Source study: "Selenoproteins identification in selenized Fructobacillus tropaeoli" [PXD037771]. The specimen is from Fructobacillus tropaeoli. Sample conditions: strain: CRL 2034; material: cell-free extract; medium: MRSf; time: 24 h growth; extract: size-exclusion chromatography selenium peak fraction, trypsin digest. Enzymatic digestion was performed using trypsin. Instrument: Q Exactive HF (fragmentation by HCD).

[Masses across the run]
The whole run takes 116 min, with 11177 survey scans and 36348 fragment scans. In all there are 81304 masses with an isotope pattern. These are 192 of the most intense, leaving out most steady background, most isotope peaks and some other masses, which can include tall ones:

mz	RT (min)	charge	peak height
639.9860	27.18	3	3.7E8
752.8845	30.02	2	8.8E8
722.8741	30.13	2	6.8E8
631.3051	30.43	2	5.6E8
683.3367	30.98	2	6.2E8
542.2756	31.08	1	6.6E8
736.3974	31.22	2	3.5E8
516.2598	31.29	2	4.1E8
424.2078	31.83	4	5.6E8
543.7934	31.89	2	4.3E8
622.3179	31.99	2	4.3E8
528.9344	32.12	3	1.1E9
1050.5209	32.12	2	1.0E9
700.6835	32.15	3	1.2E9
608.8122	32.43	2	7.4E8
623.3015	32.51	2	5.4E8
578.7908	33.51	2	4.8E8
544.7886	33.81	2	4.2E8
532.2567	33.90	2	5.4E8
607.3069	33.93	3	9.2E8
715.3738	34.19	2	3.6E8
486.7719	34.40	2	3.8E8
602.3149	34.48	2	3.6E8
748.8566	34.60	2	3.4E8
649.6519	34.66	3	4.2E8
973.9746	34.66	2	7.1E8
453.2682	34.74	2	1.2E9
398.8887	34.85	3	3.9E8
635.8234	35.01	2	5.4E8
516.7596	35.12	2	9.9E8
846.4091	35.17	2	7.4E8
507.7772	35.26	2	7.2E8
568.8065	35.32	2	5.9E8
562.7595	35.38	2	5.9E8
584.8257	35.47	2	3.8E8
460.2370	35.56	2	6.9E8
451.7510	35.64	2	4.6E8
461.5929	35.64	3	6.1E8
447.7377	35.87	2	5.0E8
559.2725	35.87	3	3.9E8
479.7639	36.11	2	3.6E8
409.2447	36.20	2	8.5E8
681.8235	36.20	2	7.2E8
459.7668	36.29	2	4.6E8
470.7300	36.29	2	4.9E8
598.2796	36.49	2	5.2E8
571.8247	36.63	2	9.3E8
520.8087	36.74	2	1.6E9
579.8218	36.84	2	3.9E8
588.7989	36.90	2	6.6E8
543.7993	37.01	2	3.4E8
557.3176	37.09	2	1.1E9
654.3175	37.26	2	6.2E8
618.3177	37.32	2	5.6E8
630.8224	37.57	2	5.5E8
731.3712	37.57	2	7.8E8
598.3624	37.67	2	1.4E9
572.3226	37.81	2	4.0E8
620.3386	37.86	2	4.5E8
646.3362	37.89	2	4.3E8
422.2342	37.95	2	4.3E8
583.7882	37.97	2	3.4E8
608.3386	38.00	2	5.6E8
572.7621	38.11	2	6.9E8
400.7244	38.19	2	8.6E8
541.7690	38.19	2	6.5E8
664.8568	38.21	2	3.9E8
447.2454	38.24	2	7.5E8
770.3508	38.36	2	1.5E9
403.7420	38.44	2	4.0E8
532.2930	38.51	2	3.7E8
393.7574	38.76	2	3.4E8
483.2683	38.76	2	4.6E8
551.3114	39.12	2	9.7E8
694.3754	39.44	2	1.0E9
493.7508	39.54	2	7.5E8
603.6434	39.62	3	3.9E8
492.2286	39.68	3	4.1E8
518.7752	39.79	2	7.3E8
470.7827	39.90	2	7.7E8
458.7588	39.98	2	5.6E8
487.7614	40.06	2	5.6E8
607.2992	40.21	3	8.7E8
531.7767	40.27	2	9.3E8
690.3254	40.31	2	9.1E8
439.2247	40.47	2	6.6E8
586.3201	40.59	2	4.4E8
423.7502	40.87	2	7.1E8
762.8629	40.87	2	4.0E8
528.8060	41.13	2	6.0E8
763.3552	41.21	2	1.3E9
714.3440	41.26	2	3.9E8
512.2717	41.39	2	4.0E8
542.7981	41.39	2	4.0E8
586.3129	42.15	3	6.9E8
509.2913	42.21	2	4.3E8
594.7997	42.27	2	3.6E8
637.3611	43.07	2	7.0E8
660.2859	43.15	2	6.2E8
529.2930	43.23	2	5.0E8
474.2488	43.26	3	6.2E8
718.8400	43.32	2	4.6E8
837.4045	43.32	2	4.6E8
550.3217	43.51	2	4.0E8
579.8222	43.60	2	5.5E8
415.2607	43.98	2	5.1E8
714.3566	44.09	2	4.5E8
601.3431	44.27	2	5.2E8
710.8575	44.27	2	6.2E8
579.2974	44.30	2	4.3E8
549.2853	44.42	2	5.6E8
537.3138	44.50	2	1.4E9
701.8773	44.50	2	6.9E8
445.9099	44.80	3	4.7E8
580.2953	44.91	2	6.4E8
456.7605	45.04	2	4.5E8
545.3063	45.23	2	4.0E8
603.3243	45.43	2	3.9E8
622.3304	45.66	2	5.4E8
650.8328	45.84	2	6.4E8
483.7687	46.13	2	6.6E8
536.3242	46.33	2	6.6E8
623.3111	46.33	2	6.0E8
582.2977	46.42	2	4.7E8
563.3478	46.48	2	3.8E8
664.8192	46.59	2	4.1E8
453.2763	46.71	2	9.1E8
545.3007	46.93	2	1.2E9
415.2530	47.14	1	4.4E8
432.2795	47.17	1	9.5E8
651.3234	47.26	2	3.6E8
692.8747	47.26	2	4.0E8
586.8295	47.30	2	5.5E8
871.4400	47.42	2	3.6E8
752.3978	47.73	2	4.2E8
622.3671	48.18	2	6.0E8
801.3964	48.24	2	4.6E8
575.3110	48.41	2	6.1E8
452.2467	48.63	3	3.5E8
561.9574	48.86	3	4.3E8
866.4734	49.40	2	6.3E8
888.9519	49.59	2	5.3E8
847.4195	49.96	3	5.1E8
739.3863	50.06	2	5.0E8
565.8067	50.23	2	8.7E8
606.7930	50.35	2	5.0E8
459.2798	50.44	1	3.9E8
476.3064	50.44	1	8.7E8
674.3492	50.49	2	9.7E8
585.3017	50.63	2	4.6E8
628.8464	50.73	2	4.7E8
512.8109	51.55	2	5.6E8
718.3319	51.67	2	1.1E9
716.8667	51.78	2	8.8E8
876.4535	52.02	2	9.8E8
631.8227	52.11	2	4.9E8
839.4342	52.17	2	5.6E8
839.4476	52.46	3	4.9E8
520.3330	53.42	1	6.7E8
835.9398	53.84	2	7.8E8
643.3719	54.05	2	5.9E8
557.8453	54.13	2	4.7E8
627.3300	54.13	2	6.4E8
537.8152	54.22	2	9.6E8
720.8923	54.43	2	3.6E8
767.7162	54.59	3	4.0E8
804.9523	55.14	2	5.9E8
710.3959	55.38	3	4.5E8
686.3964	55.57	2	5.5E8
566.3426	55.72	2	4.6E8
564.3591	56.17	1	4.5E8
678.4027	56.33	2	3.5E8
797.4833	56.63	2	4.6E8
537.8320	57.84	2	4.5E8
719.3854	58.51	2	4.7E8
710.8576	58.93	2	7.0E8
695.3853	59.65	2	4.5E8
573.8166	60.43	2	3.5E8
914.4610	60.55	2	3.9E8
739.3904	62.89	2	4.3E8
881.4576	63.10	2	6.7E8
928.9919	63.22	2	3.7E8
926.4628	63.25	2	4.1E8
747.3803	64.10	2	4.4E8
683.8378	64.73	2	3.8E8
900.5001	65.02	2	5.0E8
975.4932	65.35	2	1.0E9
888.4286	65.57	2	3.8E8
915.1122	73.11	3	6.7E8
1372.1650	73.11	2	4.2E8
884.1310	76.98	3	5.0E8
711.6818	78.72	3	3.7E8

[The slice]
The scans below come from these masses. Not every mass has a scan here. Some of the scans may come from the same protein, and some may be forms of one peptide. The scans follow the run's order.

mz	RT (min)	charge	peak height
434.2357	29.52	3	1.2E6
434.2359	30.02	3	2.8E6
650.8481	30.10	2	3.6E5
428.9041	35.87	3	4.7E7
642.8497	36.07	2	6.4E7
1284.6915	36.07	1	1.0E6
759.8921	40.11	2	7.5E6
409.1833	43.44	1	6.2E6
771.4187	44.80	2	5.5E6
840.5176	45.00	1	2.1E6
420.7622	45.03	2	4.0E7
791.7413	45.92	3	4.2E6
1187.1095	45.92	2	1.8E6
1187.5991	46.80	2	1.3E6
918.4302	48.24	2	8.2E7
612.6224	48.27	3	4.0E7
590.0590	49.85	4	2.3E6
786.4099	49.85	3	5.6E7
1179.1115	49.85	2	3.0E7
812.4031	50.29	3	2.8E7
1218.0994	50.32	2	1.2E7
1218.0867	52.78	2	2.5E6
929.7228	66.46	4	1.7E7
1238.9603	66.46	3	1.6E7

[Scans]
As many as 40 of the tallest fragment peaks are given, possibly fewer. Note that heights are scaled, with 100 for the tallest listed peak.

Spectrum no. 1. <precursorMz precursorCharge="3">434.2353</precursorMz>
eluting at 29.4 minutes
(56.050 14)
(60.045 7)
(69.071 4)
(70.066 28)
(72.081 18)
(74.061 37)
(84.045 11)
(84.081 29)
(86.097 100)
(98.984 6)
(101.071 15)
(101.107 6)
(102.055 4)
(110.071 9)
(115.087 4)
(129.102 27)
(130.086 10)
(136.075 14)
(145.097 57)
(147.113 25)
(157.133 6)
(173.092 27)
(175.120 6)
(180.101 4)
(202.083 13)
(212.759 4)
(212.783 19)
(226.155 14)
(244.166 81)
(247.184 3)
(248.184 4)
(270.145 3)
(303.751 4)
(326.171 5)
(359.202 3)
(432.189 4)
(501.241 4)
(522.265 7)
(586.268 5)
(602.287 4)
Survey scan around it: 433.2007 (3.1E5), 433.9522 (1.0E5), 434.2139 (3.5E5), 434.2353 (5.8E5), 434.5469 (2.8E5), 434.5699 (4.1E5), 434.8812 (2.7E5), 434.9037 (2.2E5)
Fragment ions: 147.113 y1; 74.061 y1++; 244.166 y2; 180.101 y3++; 173.092 b2; 129.102 y1-H2O; 130.086 y1-NH3; 226.155 y2-H2O; 586.268 b6-H2O; 145.097 a2; 326.171 internal PLD; 432.189 internal IGNM[Oxidation]; 70.066 immonium P; 84.081 immonium K-NH3; 86.097 immonium L/I; 101.107 immonium K
Suggested sequence: TAIGNM[Oxidation]KPLDPK
Chance of being right: 90%
Other contenders: none found

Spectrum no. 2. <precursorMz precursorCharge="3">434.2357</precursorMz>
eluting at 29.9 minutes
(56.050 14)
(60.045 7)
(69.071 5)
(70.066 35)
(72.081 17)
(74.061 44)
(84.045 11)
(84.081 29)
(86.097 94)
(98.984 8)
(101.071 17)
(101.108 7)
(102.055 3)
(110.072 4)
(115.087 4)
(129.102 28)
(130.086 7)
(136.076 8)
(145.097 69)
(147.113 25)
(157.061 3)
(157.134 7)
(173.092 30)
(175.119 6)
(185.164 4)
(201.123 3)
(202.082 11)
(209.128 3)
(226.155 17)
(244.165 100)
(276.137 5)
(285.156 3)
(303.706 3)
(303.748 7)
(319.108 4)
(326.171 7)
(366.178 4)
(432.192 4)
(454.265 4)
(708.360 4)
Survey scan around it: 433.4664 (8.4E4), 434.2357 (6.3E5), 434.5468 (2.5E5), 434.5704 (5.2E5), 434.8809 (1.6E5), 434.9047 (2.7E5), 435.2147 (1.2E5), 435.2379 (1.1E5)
The same precursor as scan 1 and at about the same time. The peaks in common include scan 1's b2, y1, y1++ and y2.
Fragment ions: 147.113 y1; 74.061 y1++; 244.165 y2; 173.092 b2; 129.102 y1-H2O; 130.086 y1-NH3; 226.155 y2-H2O; 454.265 y4-H2O; 145.097 a2; 276.137 internal M[Oxidation]K; 285.156 internal IGN; 319.108 internal GNM[Oxidation]; 326.171 internal PLD; 432.192 internal IGNM[Oxidation]; 70.066 immonium P; 84.081 immonium K-NH3; 86.097 immonium L/I; 101.108 immonium K
Suggested sequence: TAIGNM[Oxidation]KPLDPK
Chance of being right: 90%
Other contenders: none found

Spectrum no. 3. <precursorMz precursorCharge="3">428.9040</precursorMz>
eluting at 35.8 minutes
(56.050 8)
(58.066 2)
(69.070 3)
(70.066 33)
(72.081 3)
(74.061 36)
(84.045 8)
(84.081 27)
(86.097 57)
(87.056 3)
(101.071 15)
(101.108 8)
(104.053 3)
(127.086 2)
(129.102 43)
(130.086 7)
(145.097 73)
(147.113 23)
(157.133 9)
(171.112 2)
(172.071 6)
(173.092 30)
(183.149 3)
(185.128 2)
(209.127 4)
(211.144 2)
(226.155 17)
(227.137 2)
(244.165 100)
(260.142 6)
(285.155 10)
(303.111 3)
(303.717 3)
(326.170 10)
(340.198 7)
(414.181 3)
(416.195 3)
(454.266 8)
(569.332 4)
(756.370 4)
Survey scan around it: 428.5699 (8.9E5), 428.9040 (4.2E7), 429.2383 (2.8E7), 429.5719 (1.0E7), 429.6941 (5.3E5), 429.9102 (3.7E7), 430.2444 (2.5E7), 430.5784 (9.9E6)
Against scan 1, this peptide measures about 15.99 Da lighter. Shared peaks include scan 1's b2, y1, y1++ and y2.
Fragment ions: 147.113 y1; 74.061 y1++; 244.165 y2; 569.332 y5; 173.092 b2; 129.102 y1-H2O; 130.086 y1-NH3; 226.155 y2-H2O; 227.137 y2-NH3; 454.266 y4-H2O; 145.097 a2; 157.133 internal AI-CO; 171.112 internal IG; 172.071 internal GN; 183.149 internal PL-CO; 185.128 internal AI; 211.144 internal PL; 260.142 internal MK; 285.155 internal IGN; 303.111 internal GNM; 326.170 internal PLD; 416.195 internal IGNM; 70.066 immonium P; 84.081 immonium K-NH3; 86.097 immonium L/I; 87.056 immonium N; 101.108 immonium K; 104.053 immonium M
Suggested sequence: TAIGNMKPLDPK
Chance of being right: 90%
Other contenders: none found

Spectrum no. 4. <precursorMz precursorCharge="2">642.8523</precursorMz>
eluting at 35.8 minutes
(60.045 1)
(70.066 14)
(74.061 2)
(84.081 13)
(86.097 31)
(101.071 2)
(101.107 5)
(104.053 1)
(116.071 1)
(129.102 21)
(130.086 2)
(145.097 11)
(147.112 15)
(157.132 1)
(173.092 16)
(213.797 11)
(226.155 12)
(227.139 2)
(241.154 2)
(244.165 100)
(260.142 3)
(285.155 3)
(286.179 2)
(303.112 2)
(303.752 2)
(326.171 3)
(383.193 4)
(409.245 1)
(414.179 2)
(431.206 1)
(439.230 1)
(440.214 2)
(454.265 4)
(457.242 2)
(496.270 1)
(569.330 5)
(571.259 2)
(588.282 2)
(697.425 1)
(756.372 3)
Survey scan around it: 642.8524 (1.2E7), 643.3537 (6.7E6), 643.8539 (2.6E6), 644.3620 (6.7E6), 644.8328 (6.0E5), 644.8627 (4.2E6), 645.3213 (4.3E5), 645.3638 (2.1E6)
Same neutral mass as scan 3, at another charge and at about the same time. Shared peaks include that scan's b2, y1, y2 and y5.
Fragment ions: 147.112 y1; 244.165 y2; 569.330 y5; 697.425 y6; 173.092 b2; 286.179 b3; 457.242 b5; 588.282 b6; 129.102 y1-H2O; 130.086 y1-NH3; 226.155 y2-H2O; 227.139 y2-NH3; 454.265 y4-H2O; 439.230 b5-H2O; 440.214 b5-NH3; 571.259 b6-NH3; 74.061 a1; 145.097 a2; 260.142 internal MK; 285.155 internal IGN; 303.112 internal GNM; 326.171 internal PLD; 431.206 internal GNMK; 70.066 immonium P; 84.081 immonium K-NH3; 86.097 immonium L/I; 101.107 immonium K; 104.053 immonium M
Suggested sequence: TAIGNMKPLDPK
Chance of being right: 99%
Other contenders: none found

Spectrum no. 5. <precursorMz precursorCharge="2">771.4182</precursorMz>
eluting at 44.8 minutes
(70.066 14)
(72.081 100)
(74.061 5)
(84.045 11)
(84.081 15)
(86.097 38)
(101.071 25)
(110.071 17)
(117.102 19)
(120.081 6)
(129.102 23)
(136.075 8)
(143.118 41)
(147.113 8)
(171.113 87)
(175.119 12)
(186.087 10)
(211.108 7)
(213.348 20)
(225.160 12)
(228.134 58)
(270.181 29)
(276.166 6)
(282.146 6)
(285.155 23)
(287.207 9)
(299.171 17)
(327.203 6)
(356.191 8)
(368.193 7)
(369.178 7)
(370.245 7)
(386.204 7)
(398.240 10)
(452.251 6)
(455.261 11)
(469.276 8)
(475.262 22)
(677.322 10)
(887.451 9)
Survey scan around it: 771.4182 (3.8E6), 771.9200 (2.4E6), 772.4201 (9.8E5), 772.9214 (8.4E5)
Fragment ions: 175.119 y1; 276.166 y2; 475.262 y4; 677.322 y6; 887.451 y8; 171.113 b2; 270.181 b3; 398.240 b4; 455.261 b5; 143.118 a2; 370.245 a4; 186.087 internal QG; 228.134 internal VQ; 285.155 internal VQG; 299.171 internal QGL; 327.203 internal VVQ; 386.204 internal QGLS; 70.066 immonium P; 72.081 immonium V; 74.061 immonium T; 84.045 immonium Q-NH3; 86.097 immonium L/I; 101.071 immonium Q
Suggested sequence: AVVQGLSPLSDQATR
Chance of being right: 99%
Other contenders: none found

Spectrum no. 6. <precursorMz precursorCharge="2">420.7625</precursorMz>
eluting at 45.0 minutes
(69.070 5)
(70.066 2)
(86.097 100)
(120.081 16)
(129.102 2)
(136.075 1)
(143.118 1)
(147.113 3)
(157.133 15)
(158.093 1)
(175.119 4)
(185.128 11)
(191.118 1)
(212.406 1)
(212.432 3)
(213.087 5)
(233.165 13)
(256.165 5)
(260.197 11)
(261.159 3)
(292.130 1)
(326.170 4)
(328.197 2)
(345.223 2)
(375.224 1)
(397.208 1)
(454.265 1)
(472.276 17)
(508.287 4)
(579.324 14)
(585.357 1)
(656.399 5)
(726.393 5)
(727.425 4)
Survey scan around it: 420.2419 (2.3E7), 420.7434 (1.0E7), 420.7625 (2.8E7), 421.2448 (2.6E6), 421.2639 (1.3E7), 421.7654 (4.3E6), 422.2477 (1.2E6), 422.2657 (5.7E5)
Fragment ions: 147.113 y1; 260.197 y2; 375.224 y3; 472.276 y4; 585.357 y5; 656.399 y6; 185.128 b2; 256.165 b3; 129.102 y1-H2O; 454.265 y4-H2O; 157.133 a2; 213.087 internal PD; 326.170 internal LPD; 397.208 internal ALPD; 70.066 immonium P; 86.097 immonium L/I
Suggested sequence: IAALPDLK
Chance of being right: 99%
Other contenders: none found
Probably mixed in: IFAYGIR [z=2] - 175.119 y1; 261.159 b2; 345.223 y3; 508.287 y4; 579.324 y5; 726.393 y6

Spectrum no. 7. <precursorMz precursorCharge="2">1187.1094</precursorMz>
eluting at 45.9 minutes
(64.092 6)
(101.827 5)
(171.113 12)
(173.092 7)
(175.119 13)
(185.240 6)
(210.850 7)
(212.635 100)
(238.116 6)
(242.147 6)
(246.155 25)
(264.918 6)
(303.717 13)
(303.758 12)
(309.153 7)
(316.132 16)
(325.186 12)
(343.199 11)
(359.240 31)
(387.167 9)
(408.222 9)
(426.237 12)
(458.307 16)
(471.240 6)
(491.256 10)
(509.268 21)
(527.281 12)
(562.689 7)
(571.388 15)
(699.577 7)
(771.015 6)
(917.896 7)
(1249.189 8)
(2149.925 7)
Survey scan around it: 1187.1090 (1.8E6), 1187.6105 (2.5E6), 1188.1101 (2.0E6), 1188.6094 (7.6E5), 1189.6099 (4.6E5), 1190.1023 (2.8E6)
Fragment ions: 175.119 y1; 246.155 y2; 359.240 y3; 458.307 y4; 571.388 y5; 171.113 b2; 242.147 b3; 343.199 b4; 325.186 b4-H2O; 426.237 b5-H2O; 527.281 b6-H2O; 316.132 internal PAM[Oxidation]; 387.167 internal PAM[Oxidation]A
Suggested sequence: VAATTTPAM[Oxidation]AQSEEQNGVLVIAR
Chance of being right: 90%
Other contenders: none found

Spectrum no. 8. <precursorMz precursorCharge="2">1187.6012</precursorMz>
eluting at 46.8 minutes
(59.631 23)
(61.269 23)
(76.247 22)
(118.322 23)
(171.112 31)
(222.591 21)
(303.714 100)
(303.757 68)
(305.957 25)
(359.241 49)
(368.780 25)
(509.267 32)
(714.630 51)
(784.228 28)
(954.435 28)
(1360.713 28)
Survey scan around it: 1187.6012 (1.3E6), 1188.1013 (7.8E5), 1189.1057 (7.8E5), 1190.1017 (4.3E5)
Fragment ions: 359.241 y3; 171.112 b2
Suggested sequence: VAATTTPAM[Oxidation]AQSEEQN[Deamidated]GVLVIAR
Chance of being right: 25%
Other contenders: another sequence or form (75%)

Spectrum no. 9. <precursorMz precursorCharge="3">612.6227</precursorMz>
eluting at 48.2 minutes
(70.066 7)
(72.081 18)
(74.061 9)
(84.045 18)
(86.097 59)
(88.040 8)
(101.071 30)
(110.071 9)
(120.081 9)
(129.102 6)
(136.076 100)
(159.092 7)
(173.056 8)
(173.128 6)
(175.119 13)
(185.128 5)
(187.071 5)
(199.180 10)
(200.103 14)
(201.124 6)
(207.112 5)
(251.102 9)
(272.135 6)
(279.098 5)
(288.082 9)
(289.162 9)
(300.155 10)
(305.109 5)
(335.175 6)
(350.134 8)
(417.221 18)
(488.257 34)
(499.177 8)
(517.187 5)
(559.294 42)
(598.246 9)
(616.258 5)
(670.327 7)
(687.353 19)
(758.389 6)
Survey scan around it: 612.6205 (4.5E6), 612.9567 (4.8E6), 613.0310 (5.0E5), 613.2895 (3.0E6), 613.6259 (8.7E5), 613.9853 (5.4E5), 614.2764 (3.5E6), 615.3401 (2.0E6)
Fragment ions: 175.119 y1; 289.162 y2; 417.221 y3; 488.257 y4; 559.294 y5; 687.353 y6; 758.389 y7; 173.056 b2; 288.082 b3; 517.187 b5; 616.258 b6; 272.135 y2-NH3; 670.327 y6-NH3; 499.177 b5-H2O; 598.246 b6-H2O; 88.040 a1; 173.128 internal TV-CO; 185.128 internal LA; 187.071 internal AD; 200.103 internal AQ; 201.124 internal TV; 251.102 internal DY-CO; 279.098 internal DY; 300.155 internal LAD; 350.134 internal ADY; 72.081 immonium V; 74.061 immonium T; 84.045 immonium Q-NH3; 86.097 immonium L/I; 101.071 immonium Q; 136.076 immonium Y
Suggested sequence: DGDQTVLADYAQAAQNR
Chance of being right: 99%
Other contenders: none found

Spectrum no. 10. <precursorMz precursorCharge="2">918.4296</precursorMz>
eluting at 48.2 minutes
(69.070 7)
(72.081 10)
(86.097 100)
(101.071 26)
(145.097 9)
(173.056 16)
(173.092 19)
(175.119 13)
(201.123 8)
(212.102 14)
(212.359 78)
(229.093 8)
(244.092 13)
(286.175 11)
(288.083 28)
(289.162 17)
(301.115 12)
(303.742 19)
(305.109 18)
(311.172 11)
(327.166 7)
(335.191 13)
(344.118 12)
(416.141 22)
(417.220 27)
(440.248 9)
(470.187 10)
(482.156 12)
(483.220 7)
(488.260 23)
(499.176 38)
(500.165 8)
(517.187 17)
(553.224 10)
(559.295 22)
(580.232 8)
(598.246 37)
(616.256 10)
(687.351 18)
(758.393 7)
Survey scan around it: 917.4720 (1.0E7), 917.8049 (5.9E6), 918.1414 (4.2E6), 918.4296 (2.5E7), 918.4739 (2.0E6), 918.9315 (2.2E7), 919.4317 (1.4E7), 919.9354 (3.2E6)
The same neutral mass as scan 9, in a different charge state and at about the same time. The peaks in common include that scan's b6, y1, y2, y3, y4, y5, y6 and y7.
Fragment ions: 175.119 y1; 289.162 y2; 417.220 y3; 488.260 y4; 559.295 y5; 687.351 y6; 758.393 y7; 173.056 b2; 288.083 b3; 416.141 b4; 517.187 b5; 616.256 b6; 499.176 b5-H2O; 500.165 b5-NH3; 598.246 b6-H2O; 201.123 internal TV; 244.092 internal DQ; 301.115 internal GDQ; 72.081 immonium V; 86.097 immonium L/I; 101.071 immonium Q
Suggested sequence: DGDQTVLADYAQAAQNR
Chance of being right: 99%
Other contenders: none found

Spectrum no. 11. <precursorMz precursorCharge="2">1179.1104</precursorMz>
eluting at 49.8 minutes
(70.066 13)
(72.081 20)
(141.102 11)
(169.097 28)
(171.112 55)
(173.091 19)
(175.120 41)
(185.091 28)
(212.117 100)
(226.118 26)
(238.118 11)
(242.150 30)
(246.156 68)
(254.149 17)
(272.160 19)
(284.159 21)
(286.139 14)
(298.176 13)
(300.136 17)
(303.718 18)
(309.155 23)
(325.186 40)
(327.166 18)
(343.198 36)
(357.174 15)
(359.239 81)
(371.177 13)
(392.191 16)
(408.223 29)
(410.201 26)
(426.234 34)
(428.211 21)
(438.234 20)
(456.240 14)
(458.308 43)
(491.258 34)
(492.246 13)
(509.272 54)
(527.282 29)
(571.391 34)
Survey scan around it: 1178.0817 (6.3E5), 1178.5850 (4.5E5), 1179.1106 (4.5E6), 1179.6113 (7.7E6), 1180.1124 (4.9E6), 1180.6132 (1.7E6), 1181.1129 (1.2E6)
Compared with scan 7, the neutral mass is about 16.00 Da lighter. Recurring here: that scan's b2, b3, b4, y1, y2, y3, y4 and y5.
Fragment ions: 175.120 y1; 246.156 y2; 359.239 y3; 458.308 y4; 571.391 y5; 171.112 b2; 242.150 b3; 343.198 b4; 325.186 b4-H2O; 426.234 b5-H2O; 527.282 b6-H2O; 141.102 internal PA-CO; 169.097 internal PA; 173.091 internal AT; 300.136 internal PAM; 371.177 internal PAMA; 70.066 immonium P; 72.081 immonium V
Suggested sequence: VAATTTPAMAQSEEQNGVLVIAR
Chance of being right: 90%
Other contenders: none found

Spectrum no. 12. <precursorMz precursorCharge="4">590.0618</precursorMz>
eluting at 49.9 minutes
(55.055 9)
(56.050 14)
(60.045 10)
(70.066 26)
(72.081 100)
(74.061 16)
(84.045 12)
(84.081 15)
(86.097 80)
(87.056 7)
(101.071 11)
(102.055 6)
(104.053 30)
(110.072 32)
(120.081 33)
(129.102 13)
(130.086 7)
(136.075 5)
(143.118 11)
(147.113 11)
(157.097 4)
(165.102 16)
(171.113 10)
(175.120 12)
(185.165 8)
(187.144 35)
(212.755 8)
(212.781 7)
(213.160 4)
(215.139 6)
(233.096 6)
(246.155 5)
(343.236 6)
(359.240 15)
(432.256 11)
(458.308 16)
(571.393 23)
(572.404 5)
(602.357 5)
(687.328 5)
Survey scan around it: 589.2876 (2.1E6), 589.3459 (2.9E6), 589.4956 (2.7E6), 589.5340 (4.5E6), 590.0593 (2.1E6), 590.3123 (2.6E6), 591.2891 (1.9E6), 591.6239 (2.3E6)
Same neutral mass as scan 11, in a different charge state and at about the same time. Recurring here: scan 11's b2, y1, y2, y3, y4 and y5.
Fragment ions: 175.120 y1; 246.155 y2; 359.240 y3; 458.308 y4; 571.393 y5; 171.113 b2; 143.118 a2; 129.102 internal GV-CO; 157.097 internal GV; 185.165 internal VL-CO; 213.160 internal VL; 60.045 immonium S; 70.066 immonium P; 72.081 immonium V; 74.061 immonium T; 84.045 immonium E-H2O; 86.097 immonium L/I; 87.056 immonium N; 101.071 immonium Q; 102.055 immonium E; 104.053 immonium M
Suggested sequence: VAATTTPAMAQSEEQNGVLVIAR
Chance of being right: 90%
Other contenders: none found

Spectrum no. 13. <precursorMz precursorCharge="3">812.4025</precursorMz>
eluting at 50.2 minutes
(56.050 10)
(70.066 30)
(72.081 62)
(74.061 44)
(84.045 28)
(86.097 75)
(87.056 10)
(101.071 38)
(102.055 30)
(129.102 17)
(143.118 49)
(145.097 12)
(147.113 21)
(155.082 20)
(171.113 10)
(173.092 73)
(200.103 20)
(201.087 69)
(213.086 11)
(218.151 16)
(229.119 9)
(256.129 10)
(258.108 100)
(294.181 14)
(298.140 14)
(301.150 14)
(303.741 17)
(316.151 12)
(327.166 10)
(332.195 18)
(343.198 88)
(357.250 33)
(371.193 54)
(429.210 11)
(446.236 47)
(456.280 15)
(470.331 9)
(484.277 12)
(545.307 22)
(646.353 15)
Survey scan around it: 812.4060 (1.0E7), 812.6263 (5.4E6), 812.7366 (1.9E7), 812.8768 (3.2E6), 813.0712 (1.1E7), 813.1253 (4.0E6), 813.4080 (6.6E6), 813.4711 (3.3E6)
Fragment ions: 147.113 y1; 74.061 y1++; 218.151 y2; 332.195 y3; 446.236 y4; 545.307 y5; 646.353 y6; 201.087 b2; 258.108 b3; 371.193 b4; 484.277 b5; 129.102 y1-H2O; 429.210 y4-NH3; 173.092 a2; 343.198 a4; 456.280 a5; 143.118 internal GI-CO; 171.113 internal GI; 200.103 internal AQ; 229.119 internal ID; 298.140 internal IDS-H2O; 301.150 internal TAQ; 316.151 internal IDS; 72.081 immonium V; 84.045 immonium E-H2O; 86.097 immonium L/I; 87.056 immonium N; 101.071 immonium Q; 102.055 immonium E
Suggested sequence: AEGIIDSITATAQTNSDTTVNNAK
Chance of being right: 90%
Other contenders: none found

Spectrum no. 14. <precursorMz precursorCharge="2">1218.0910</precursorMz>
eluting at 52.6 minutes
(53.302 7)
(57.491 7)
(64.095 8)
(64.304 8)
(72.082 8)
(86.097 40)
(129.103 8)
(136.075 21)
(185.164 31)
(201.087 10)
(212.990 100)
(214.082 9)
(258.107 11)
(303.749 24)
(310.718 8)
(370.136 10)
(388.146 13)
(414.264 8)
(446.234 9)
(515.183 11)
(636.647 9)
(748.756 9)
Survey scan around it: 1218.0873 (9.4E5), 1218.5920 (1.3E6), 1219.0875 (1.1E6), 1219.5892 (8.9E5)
The same neutral mass as scan 13, in a different charge state, but 2 min later. Shared peaks include scan 13's b2, b3 and y4.
Fragment ions: 446.234 y4; 201.087 b2; 258.107 b3; 129.103 y1-H2O; 72.082 immonium V; 86.097 immonium L/I
Suggested sequence: AEGIIDSITATAQTNSDTTVNNAK
Chance of being right: 60%
Other contenders: another sequence or form (40%)

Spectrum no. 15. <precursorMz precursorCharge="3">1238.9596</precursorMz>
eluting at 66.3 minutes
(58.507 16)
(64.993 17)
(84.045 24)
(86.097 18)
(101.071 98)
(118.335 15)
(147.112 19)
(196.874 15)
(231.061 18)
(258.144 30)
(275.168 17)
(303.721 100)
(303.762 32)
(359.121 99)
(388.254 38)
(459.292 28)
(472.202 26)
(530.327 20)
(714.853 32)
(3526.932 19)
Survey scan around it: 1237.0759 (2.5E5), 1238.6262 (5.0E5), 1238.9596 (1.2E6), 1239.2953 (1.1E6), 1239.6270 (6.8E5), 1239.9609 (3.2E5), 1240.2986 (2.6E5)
Fragment ions: 147.112 y1; 275.168 y2; 388.254 y3; 459.292 y4; 530.327 y5; 231.061 b2; 359.121 b3; 472.202 b4; 258.144 y2-NH3; 84.045 immonium Q-NH3; 86.097 immonium L/I; 101.071 immonium Q
Suggested sequence: DDQISQATTGITNALQTGQGNITAAQQVADATAALQK as its M+1 isotope
Chance of being right: 55%
Other contenders: another sequence or form (45%)

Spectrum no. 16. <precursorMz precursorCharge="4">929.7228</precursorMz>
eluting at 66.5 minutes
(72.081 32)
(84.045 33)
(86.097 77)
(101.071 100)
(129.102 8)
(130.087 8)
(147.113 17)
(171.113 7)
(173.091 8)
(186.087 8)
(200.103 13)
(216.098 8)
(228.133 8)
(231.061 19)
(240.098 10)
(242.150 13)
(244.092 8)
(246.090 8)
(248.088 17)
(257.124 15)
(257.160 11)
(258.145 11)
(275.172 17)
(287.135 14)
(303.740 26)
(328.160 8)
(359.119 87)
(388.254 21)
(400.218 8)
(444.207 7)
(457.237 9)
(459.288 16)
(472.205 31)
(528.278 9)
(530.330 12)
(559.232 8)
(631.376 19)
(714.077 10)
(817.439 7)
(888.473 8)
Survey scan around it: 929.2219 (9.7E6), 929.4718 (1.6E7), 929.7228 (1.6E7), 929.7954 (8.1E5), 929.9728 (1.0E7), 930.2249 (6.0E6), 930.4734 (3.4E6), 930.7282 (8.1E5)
Fragment ions: 147.113 y1; 275.172 y2; 388.254 y3; 459.288 y4; 530.330 y5; 631.376 y6; 817.439 y8; 888.473 y9; 231.061 b2; 359.119 b3; 472.205 b4; 559.232 b5; 129.102 y1-H2O; 130.087 y1-NH3; 257.160 y2-H2O; 258.145 y2-NH3; 400.218 y8-H2O++; 444.207 a4; 171.113 internal GI; 173.091 internal AT; 186.087 internal NA; 200.103 internal QA; 216.098 internal SQ; 228.133 internal NI; 242.150 internal QI; 244.092 internal DQ; 257.124 internal QQ; 287.135 internal SQA; 328.160 internal AQQ; 457.237 internal QISQ; 72.081 immonium V; 84.045 immonium Q-NH3; 86.097 immonium L/I; 101.071 immonium Q
Suggested sequence: DDQISQATTGITNALQTGQGNITAAQQVADATAALQK as its M+2 isotope
Chance of being right: 85%
Other contenders: another sequence or form (15%)

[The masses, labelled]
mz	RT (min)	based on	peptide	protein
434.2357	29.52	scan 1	TAIGNM[Oxidation]KPLDPK	Exopolysaccharide export protein/domain GumC/Wzc1 (GumC) (A0ABN9YNG7)
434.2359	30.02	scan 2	TAIGNM[Oxidation]KPLDPK	Exopolysaccharide export protein/domain GumC/Wzc1 (GumC) (A0ABN9YNG7)
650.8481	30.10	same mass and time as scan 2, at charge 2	TAIGNM[Oxidation]KPLDPK	Exopolysaccharide export protein/domain GumC/Wzc1 (GumC) (A0ABN9YNG7)
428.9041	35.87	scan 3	TAIGNMKPLDPK	Exopolysaccharide export protein/domain GumC/Wzc1 (GumC) (A0ABN9YNG7)
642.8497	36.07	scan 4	TAIGNMKPLDPK	Exopolysaccharide export protein/domain GumC/Wzc1 (GumC) (A0ABN9YNG7)
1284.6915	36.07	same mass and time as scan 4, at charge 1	TAIGNMKPLDPK	Exopolysaccharide export protein/domain GumC/Wzc1 (GumC) (A0ABN9YNG7)
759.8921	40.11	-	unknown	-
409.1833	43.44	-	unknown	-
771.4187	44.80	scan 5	AVVQGLSPLSDQATR	Exopolysaccharide export protein/domain GumC/Wzc1 (GumC) (A0ABN9YNG7)
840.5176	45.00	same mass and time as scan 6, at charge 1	IAALPDLK	Exopolysaccharide export protein/domain GumC/Wzc1 (GumC) (A0ABN9YNG7)
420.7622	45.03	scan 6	IAALPDLK	Exopolysaccharide export protein/domain GumC/Wzc1 (GumC) (A0ABN9YNG7)
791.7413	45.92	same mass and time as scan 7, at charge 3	VAATTTPAM[Oxidation]AQSEEQNGVLVIAR	Exopolysaccharide export protein/domain GumC/Wzc1 (GumC) (A0ABN9YNG7)
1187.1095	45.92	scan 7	VAATTTPAM[Oxidation]AQSEEQNGVLVIAR	Exopolysaccharide export protein/domain GumC/Wzc1 (GumC) (A0ABN9YNG7)
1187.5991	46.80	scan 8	VAATTTPAM[Oxidation]AQSEEQN[Deamidated]GVLVIAR (only a guess)	Exopolysaccharide export protein/domain GumC/Wzc1 (GumC) (A0ABN9YNG7), if the peptide is right
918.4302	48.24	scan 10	DGDQTVLADYAQAAQNR	Exopolysaccharide export protein/domain GumC/Wzc1 (GumC) (A0ABN9YNG7)
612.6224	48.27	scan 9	DGDQTVLADYAQAAQNR	Exopolysaccharide export protein/domain GumC/Wzc1 (GumC) (A0ABN9YNG7)
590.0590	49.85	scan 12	VAATTTPAMAQSEEQNGVLVIAR	Exopolysaccharide export protein/domain GumC/Wzc1 (GumC) (A0ABN9YNG7)
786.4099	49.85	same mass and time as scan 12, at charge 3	VAATTTPAMAQSEEQNGVLVIAR	Exopolysaccharide export protein/domain GumC/Wzc1 (GumC) (A0ABN9YNG7)
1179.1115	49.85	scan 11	VAATTTPAMAQSEEQNGVLVIAR	Exopolysaccharide export protein/domain GumC/Wzc1 (GumC) (A0ABN9YNG7)
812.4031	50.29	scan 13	AEGIIDSITATAQTNSDTTVNNAK	Exopolysaccharide export protein/domain GumC/Wzc1 (GumC) (A0ABN9YNG7)
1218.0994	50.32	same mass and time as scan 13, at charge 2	AEGIIDSITATAQTNSDTTVNNAK	Exopolysaccharide export protein/domain GumC/Wzc1 (GumC) (A0ABN9YNG7)
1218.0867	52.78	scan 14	AEGIIDSITATAQTNSDTTVNNAK (uncertain)	Exopolysaccharide export protein/domain GumC/Wzc1 (GumC) (A0ABN9YNG7), if the peptide is right
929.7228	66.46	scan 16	DDQISQATTGITNALQTGQGNITAAQQVADATAALQK as its M+2 isotope	Exopolysaccharide export protein/domain GumC/Wzc1 (GumC) (A0ABN9YNG7)
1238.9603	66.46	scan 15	DDQISQATTGITNALQTGQGNITAAQQVADATAALQK as its M+1 isotope (uncertain)	Exopolysaccharide export protein/domain GumC/Wzc1 (GumC) (A0ABN9YNG7), if the peptide is right

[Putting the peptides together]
- Scans 1, 2, 3, 4, 5, 6, 7, 9, 10, 11, 12, 13 and 16: 7 peptides of Exopolysaccharide export protein/domain GumC/Wzc1 (GumC) (R53137_KAKDMLNK_00104, A0ABN9YNG7). These scans cover residues 1010-1118, 1134-1148 and 1212-1223 of its 5165 residues. Scans 8, 14 and 15 may belong here too.